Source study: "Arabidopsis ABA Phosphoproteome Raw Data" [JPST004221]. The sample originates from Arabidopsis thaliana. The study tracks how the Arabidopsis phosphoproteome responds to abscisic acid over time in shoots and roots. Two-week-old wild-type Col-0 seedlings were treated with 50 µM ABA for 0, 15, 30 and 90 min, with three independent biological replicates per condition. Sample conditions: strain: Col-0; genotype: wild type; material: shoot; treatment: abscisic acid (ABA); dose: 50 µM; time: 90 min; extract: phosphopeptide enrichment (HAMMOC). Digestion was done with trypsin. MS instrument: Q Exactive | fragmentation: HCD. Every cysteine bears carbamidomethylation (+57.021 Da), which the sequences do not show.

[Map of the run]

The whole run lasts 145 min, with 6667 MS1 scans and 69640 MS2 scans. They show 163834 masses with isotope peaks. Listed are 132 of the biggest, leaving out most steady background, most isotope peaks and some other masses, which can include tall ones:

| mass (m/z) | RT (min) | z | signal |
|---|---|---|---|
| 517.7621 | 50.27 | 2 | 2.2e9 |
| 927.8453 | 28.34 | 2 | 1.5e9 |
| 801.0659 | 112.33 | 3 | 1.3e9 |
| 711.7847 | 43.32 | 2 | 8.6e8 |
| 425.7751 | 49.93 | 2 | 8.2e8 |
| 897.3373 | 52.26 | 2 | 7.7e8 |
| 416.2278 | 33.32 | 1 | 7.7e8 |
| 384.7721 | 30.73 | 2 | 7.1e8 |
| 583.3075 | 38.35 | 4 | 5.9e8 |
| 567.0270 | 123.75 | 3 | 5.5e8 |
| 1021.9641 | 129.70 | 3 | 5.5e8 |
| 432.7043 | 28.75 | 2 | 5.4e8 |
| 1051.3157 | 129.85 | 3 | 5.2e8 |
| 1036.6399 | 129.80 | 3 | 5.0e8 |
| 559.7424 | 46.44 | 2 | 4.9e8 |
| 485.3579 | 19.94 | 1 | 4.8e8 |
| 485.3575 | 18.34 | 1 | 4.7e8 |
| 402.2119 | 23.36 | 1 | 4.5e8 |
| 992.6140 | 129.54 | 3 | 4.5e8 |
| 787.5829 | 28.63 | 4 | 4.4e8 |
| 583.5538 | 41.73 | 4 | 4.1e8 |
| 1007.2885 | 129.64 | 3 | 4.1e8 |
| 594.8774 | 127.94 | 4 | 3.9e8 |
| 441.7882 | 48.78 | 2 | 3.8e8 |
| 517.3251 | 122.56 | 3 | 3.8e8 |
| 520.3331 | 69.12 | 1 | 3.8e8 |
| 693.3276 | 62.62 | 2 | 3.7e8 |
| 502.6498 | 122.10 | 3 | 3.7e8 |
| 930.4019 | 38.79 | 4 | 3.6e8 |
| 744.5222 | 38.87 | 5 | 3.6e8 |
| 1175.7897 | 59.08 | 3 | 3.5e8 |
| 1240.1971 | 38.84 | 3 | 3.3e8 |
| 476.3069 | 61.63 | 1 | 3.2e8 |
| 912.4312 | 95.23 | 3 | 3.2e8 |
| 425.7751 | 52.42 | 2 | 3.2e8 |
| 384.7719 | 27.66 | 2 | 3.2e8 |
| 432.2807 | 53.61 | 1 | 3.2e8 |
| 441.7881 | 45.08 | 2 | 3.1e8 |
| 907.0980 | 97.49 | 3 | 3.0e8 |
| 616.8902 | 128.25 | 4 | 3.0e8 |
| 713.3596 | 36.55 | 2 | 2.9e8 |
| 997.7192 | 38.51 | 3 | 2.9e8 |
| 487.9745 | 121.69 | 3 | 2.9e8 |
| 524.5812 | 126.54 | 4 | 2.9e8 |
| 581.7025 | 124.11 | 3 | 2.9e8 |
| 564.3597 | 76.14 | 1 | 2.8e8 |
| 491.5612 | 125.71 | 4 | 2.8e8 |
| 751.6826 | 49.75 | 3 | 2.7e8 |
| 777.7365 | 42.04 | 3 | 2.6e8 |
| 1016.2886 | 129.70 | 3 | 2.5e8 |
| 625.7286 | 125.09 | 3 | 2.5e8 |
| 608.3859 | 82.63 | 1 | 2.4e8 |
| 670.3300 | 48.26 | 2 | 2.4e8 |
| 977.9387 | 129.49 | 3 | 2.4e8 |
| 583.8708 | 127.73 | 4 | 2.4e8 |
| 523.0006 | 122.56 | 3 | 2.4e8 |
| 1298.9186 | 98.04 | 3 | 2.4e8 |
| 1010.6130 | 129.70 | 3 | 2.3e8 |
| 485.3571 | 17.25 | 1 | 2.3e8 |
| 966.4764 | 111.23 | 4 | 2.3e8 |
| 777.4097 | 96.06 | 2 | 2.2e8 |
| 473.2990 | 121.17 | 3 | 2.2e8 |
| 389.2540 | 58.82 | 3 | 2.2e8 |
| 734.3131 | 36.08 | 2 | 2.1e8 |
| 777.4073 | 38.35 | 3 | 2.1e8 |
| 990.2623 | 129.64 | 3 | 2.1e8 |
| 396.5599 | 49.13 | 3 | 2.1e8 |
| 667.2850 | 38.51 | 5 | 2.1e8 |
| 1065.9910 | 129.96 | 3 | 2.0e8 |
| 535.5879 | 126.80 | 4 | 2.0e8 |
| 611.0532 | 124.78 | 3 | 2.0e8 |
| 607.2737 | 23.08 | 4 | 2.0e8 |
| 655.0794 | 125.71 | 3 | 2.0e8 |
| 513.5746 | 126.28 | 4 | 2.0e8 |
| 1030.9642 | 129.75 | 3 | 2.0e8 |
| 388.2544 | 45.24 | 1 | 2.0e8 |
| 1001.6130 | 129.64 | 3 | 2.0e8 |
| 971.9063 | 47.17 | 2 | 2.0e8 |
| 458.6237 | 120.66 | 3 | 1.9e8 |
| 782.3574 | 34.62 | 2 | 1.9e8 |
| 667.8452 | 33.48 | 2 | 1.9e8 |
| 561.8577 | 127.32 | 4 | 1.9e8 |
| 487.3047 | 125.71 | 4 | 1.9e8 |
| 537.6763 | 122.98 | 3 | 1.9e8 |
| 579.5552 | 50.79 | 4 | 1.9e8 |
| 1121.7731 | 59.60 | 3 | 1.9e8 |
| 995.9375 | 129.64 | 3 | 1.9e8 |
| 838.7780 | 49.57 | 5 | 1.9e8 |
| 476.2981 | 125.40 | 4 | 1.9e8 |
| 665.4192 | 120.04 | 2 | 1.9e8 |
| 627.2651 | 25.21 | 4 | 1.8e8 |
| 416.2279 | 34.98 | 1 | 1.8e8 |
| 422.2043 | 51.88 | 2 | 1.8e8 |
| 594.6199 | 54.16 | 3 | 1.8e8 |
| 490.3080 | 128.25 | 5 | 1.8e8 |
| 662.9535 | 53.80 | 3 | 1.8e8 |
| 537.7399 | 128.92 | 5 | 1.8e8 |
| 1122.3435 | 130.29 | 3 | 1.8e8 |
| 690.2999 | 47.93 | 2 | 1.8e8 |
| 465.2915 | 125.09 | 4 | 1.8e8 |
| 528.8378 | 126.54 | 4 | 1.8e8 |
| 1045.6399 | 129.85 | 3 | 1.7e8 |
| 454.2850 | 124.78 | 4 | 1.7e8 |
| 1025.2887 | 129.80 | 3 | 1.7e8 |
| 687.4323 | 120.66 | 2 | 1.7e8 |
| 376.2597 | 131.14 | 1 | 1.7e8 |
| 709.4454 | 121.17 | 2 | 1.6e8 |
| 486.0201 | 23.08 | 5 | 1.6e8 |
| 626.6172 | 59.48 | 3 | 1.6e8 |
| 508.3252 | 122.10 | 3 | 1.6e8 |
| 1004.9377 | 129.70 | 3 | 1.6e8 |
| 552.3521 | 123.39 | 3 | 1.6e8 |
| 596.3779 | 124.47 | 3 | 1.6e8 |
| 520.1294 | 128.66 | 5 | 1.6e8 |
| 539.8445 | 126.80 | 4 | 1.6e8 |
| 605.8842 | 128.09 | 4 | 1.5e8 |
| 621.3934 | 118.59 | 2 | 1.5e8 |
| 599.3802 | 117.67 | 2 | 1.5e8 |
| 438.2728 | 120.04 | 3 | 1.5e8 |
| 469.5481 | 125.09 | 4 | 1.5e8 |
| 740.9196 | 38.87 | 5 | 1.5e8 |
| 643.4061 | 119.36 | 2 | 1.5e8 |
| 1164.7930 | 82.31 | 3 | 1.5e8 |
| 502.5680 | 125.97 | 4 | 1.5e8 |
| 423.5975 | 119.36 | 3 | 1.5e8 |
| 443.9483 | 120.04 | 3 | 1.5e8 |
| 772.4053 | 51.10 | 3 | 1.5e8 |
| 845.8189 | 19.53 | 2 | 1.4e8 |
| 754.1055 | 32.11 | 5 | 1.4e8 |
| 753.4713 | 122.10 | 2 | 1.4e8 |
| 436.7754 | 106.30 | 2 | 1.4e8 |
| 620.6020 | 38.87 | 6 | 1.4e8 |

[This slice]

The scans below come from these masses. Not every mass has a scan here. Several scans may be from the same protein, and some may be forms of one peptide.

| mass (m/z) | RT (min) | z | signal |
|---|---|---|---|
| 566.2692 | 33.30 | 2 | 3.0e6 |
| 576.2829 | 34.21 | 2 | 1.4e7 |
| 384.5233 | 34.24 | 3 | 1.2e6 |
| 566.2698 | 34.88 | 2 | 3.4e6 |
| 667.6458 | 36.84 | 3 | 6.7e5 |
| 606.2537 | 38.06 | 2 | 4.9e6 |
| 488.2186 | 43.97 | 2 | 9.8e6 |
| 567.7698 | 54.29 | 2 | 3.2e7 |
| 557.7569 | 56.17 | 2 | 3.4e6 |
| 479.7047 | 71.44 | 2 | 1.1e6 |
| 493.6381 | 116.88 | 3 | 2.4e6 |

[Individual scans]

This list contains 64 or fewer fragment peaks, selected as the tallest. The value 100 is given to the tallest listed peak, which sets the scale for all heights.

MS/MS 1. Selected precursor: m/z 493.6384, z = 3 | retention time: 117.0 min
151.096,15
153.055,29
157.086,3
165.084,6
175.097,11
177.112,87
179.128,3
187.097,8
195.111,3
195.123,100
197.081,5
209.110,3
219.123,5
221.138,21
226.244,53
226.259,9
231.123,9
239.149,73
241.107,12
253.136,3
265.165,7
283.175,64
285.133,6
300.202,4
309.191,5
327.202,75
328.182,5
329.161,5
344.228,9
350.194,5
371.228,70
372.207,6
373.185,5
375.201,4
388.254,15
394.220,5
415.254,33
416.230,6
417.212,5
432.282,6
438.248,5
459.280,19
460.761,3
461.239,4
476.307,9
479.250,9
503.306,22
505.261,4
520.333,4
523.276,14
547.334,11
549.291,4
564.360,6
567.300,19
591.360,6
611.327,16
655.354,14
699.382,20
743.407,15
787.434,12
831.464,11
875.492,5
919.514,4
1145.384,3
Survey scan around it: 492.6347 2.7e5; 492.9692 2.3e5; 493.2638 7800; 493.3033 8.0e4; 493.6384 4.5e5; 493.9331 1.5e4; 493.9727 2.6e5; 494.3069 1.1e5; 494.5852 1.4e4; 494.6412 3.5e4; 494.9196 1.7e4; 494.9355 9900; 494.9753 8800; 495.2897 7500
Proposed sequence: no confident match

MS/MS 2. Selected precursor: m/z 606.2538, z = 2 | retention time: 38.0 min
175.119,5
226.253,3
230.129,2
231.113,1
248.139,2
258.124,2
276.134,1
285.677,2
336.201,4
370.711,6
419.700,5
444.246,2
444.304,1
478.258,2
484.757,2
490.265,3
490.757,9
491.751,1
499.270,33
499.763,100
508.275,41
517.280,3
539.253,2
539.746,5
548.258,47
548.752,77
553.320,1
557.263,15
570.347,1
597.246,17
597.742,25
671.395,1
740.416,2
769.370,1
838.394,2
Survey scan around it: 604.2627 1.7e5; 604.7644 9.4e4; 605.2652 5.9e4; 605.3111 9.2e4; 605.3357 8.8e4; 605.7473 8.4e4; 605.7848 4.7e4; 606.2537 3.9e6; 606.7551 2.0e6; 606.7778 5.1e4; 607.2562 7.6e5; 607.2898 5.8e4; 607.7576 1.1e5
Proposed sequence: QFS[+79.9663]TGS[+79.9663]LRR
How sure: likely
Other contenders: QFS[+79.9663]TGS[+79.9663]IRR - unlikely
Source protein: Integrin-linked protein kinase 1 (ILK1, F4IS56)
Fragment ions for the leading candidate:
597.74: prec-NH3 2+
597.25: prec-H2O 2+
557.26: prec-H3PO4 2+
419.70: y7-H3PO4 2+
175.12: y1
336.20: y6-H3PO4 2+
838.39: y7-H3PO4
248.14: a2
258.12: b2-H2O
285.68: y5-H3PO4 2+
570.35: y5-H3PO4
444.30: y3
671.40: y6-H3PO4
769.37: y6
276.13: b2

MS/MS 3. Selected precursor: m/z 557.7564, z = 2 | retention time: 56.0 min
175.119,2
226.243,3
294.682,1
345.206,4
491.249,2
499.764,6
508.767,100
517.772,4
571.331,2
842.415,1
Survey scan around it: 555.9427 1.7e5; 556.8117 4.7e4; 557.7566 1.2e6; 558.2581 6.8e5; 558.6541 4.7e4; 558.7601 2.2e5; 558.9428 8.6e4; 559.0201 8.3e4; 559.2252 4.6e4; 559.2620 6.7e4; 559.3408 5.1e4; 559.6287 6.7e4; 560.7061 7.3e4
Proposed sequence: [-17.0265]-QFS[+79.9663]TGSLRR
How sure: possible
Other contenders: [-17.0265]-QFS[+79.9663]TGSIRR - unlikely
Source protein: Integrin-linked protein kinase 1 (ILK1, F4IS56)
Fragment ions for the leading candidate:
508.77: prec-H3PO4 2+
345.21: y6 2+
175.12: y1
571.33: y5-NH3
294.68: y5 2+
842.42: b8-H3PO4

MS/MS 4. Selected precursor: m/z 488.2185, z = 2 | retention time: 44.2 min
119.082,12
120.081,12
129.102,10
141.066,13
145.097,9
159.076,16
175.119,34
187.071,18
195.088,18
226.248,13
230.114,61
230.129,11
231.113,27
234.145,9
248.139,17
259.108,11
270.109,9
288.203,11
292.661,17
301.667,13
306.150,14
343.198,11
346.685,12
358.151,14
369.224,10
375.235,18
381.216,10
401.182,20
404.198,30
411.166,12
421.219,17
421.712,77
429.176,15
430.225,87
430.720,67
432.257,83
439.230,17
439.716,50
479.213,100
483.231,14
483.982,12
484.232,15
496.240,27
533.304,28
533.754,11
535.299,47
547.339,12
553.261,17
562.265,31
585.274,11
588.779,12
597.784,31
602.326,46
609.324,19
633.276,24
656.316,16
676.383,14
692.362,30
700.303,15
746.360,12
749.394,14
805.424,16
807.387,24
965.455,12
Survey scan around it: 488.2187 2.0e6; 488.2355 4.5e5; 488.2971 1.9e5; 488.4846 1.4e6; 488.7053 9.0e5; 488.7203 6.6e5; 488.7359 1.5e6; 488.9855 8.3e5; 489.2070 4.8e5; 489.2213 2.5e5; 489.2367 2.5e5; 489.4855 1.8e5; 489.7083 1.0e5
Proposed sequence: QFS[+79.9663]TGSLR
How sure: likely
Other contenders: QFS[+79.9663]TGSIR - unlikely
Source protein: Integrin-linked protein kinase 1 (ILK1, F4IS56)
Fragment ions for the leading candidate:
479.21: prec-H2O 2+
432.26: y4
602.33: y6-H3PO4
175.12: y1
533.30: y5
375.24: y3
248.14: a2
439.23: prec-H3PO4 2+
700.30: y6
749.39: y7-H3PO4
301.67: y6-H3PO4 2+
120.08: imm. F
259.11: b2-NH3
288.20: y2
Probably mixed in: GHYLNATAGTCEEMIKR/4 at m/z 488.48, with b2 195.09, b3 358.15, y4 547.34, b5 585.27, b6 656.32, y5 676.38, y6 805.42, y7 965.46

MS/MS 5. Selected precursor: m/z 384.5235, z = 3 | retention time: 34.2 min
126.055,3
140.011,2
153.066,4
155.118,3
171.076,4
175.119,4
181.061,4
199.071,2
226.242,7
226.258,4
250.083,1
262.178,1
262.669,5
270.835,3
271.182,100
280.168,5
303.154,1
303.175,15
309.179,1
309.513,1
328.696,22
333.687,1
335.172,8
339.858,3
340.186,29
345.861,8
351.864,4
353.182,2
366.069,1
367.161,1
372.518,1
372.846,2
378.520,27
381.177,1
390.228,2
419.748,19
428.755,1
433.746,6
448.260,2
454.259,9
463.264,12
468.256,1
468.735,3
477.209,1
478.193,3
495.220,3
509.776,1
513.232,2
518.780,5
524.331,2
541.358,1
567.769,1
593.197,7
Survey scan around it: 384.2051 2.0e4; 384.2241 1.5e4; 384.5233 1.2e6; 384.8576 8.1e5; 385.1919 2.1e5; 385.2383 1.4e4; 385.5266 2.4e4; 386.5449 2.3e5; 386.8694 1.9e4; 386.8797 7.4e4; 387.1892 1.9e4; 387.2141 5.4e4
Proposed sequence: QSS[+79.9663]LDPIRR
How sure: probable
Source protein: Integrin-linked protein kinase 1 (ILK1, F4IS56)
Fragment ions:
271.18: y4 2+
378.52: prec-H2O 3+
328.70: y5 2+
419.75: y7-H3PO4 2+
463.26: y8-H3PO4 2+
593.20: b5-H2O
262.67: y4-NH3 2+
175.12: y1
351.86: prec-H3PO4 3+
468.74: y7 2+
199.07: b2-NH3
524.33: y4-NH3
513.23: b5-H3PO4
366.07: b3-NH3
541.36: y4

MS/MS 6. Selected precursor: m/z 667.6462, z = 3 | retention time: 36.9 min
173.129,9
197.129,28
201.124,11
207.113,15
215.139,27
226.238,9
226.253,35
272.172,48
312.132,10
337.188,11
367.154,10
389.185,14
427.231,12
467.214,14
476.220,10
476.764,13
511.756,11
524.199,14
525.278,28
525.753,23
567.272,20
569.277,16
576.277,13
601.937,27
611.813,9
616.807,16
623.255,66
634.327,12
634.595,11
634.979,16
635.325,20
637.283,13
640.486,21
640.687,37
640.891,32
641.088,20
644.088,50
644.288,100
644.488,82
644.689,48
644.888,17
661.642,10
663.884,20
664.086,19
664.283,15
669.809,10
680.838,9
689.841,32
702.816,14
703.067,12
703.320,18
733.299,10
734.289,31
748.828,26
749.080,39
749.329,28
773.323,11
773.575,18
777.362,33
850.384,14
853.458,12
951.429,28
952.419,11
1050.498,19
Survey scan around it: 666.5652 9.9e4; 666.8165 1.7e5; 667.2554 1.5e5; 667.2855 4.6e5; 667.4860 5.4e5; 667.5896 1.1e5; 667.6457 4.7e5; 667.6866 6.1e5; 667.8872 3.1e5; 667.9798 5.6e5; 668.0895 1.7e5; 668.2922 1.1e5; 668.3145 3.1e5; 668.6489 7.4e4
Proposed sequence: SDRKS[+79.9663]PTVVTVQPSS[+79.9663]PR
How sure: possible
Other contenders: S[+79.9663]DRKSPTVVTVQPSS[+79.9663]PR - unlikely; SDRKSPT[+79.9663]VVTVQPSS[+79.9663]PR - unlikely
Source protein: hypothetical protein (AT9943_LOCUS960, A0A7G2DQ29)
Fragment ions for the leading candidate:
623.26: y5
272.17: y2
689.84: b12 2+
734.29: b6-NH3
525.28: y5-H3PO4
749.33: y13-NH3 2+
951.43: b8
748.83: y13-H2O 2+
525.75: b9 2+
567.27: b10-H2O 2+
1050.50: b9
616.81: b11-H2O 2+
850.38: y7
467.21: b8-H2O 2+
576.28: b10 2+
476.76: b9-H3PO4 2+
853.46: b8-H3PO4
427.23: b8-H3PO4 2+
733.30: b6-H2O
476.22: b8 2+
661.64: prec-H2O 3+
312.13: y5 2+
367.15: b6-H2O 2+
680.84: b12-H2O 2+

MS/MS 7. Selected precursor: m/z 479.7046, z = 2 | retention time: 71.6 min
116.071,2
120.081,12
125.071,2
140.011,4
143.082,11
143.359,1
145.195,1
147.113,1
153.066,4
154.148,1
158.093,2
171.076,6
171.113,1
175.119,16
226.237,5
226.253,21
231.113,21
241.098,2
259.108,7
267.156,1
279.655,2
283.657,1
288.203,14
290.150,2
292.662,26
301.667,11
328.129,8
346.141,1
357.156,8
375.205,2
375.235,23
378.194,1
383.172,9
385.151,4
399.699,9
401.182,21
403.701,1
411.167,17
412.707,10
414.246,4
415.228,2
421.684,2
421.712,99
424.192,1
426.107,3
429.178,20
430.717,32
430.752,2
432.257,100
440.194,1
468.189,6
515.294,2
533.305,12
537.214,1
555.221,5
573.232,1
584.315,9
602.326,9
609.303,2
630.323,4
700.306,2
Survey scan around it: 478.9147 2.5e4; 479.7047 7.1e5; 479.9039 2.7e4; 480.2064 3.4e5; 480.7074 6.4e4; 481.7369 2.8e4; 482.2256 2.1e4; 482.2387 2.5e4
Proposed sequence: [-17.0265]-QFS[+79.9663]TGSLR
How sure: likely
Other contenders: [-17.0265]-QFS[+79.9663]TGSIR - unlikely
Source protein: Integrin-linked protein kinase 1 (ILK1, F4IS56)
Fragment ions for the leading candidate:
432.26: y4
430.72: prec-H3PO4 2+
375.24: y3
231.11: a2
429.18: b4-H3PO4
175.12: y1
288.20: y2
533.31: y5
120.08: imm. F
301.67: y6-H3PO4 2+
602.33: y6-H3PO4
328.13: b3-H3PO4
259.11: b2
414.25: y4-H2O
426.11: b3
700.31: y6
375.21: y7-H3PO4 2+
515.29: y5-H2O
415.23: y4-NH3
158.09: y1-NH3
241.10: b2-H2O
573.23: b6-H3PO4
267.16: y5 2+
424.19: y7 2+

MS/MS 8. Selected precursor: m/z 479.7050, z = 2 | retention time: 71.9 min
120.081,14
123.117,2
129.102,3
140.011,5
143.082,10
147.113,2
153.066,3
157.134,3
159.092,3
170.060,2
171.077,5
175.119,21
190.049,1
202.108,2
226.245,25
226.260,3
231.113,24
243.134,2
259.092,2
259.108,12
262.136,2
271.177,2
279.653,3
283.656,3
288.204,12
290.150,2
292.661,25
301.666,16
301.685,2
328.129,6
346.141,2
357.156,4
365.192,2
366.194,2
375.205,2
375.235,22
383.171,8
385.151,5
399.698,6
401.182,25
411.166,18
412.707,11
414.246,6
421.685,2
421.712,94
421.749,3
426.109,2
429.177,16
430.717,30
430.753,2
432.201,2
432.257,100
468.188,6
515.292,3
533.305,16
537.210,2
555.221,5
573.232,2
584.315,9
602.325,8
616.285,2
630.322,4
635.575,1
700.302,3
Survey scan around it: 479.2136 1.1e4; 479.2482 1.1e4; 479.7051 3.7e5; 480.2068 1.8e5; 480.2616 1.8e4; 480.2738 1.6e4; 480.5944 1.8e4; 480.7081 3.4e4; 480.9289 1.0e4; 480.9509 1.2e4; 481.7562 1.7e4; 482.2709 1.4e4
Proposed sequence: [-17.0265]-QFS[+79.9663]TGSLR
How sure: likely
Other contenders: [-17.0265]-QFS[+79.9663]TGSIR - unlikely
Source protein: Integrin-linked protein kinase 1 (ILK1, F4IS56)
Fragment ions for the leading candidate:
432.26: y4
430.72: prec-H3PO4 2+
231.11: a2
375.24: y3
175.12: y1
429.18: b4-H3PO4
533.31: y5
301.67: y6-H3PO4 2+
120.08: imm. F
288.20: y2
259.11: b2
602.33: y6-H3PO4
328.13: b3-H3PO4
414.25: y4-H2O
515.29: y5-H2O
700.30: y6
426.11: b3
375.21: y7-H3PO4 2+
573.23: b6-H3PO4
271.18: y2-NH3

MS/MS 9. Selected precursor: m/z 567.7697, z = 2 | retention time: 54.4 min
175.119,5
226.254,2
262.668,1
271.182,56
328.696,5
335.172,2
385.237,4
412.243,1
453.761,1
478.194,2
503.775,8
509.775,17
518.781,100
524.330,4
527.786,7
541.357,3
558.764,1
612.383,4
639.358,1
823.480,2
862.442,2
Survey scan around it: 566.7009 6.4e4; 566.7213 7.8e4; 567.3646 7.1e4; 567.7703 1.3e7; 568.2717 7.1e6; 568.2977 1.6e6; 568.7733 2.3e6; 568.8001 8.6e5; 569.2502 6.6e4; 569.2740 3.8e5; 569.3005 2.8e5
Relative to scan 5, the neutral mass is about 17.02 Da lighter. Recurring here: that scan's y1, y4, y4 2+ and y5 2+.
Proposed sequence: [-17.0265]-QSS[+79.9663]LDPIRR
How sure: possible
Other contenders: [-17.0265]-QS[+79.9663]SLDPIRR - possible
Source protein: Integrin-linked protein kinase 1 (ILK1, F4IS56)
Fragment ions for the leading candidate:
518.78: prec-H3PO4 2+
271.18: y4 2+
328.70: y5 2+
175.12: y1
385.24: y6 2+
524.33: y4-NH3
541.36: y4
862.44: b8-H3PO4
639.36: y5-NH3
558.76: prec-H2O 2+
262.67: y4-NH3 2+

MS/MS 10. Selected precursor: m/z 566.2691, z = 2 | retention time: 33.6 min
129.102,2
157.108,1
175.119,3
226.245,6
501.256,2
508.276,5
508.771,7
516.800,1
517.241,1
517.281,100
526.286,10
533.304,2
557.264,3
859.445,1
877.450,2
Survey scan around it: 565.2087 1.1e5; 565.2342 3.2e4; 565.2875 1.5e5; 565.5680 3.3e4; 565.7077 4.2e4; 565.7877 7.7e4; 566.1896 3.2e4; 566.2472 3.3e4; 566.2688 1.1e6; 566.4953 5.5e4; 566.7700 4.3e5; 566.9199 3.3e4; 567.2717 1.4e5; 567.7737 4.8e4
Proposed sequence: RQFS[+79.9663]TGSIR
How sure: possible
Other contenders: RQFS[+79.9663]TGSLR - possible
Source protein: Integrin-linked protein kinase 1 (ILK1, F4IS56)
Fragment ions for the leading candidate:
517.28: prec-H3PO4 2+
175.12: y1
557.26: prec-H2O 2+
501.26: b4-H3PO4
533.30: y5
877.45: y8-H3PO4
157.11: y1-H2O
859.45: b8-H3PO4

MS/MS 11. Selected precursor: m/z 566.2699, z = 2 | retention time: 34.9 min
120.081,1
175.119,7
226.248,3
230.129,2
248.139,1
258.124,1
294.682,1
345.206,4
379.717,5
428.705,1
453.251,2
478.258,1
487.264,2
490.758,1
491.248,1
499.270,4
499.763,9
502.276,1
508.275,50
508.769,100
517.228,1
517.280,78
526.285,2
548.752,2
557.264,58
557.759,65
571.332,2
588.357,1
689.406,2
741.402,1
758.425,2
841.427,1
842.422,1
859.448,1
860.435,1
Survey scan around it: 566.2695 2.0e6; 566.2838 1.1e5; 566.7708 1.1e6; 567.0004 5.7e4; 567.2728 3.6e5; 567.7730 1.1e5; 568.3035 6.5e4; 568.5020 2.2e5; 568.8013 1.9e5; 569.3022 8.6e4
Proposed sequence: QFS[+79.9663]TGSLRR
How sure: likely
Other contenders: QFS[+79.9663]TGSIRR - unlikely
Source protein: Integrin-linked protein kinase 1 (ILK1, F4IS56)
Fragment ions for the leading candidate:
517.28: prec-H3PO4 2+
557.76: prec-NH3 2+
557.26: prec-H2O 2+
175.12: y1
379.72: y7-H3PO4 2+
345.21: y6 2+
571.33: y5-NH3
758.43: y7-H3PO4
453.25: y8-H3PO4 2+
689.41: y6
428.71: y7 2+
258.12: b2-H2O
248.14: a2
588.36: y5
294.68: y5 2+
859.45: b8-H3PO4
120.08: imm. F

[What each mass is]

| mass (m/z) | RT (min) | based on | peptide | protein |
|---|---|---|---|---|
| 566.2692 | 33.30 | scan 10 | RQFS[+79.9663]TGSIR (I or L uncertain) | ILK1 |
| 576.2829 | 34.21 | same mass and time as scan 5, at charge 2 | QSS[+79.9663]LDPIRR | ILK1 |
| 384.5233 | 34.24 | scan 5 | QSS[+79.9663]LDPIRR | ILK1 |
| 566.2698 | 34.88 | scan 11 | QFS[+79.9663]TGSLRR (I or L uncertain) | ILK1 |
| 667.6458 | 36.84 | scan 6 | SDRKS[+79.9663]PTVVTVQPSS[+79.9663]PR (site uncertain) | hypothetical protein (A0A7G2DQ29) |
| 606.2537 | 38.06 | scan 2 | QFS[+79.9663]TGS[+79.9663]LRR (I or L uncertain) | ILK1 |
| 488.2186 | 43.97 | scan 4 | QFS[+79.9663]TGSLR (I or L uncertain) | ILK1 |
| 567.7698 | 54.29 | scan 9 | [-17.0265]-QSS[+79.9663]LDPIRR (site uncertain) | ILK1 |
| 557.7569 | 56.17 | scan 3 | [-17.0265]-QFS[+79.9663]TGSLRR (I or L uncertain) | ILK1 |
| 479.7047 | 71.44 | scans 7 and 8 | [-17.0265]-QFS[+79.9663]TGSLR (I or L uncertain) | ILK1 |
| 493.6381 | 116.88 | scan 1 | not assigned | - |

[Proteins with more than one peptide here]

- Scans 2, 3, 4, 5, 7, 8, 9, 10 and 11: 4 peptides of Integrin-linked protein kinase 1 (ILK1, F4IS56). These scans cover residues 14-23 and 49-57 of its 479 residues.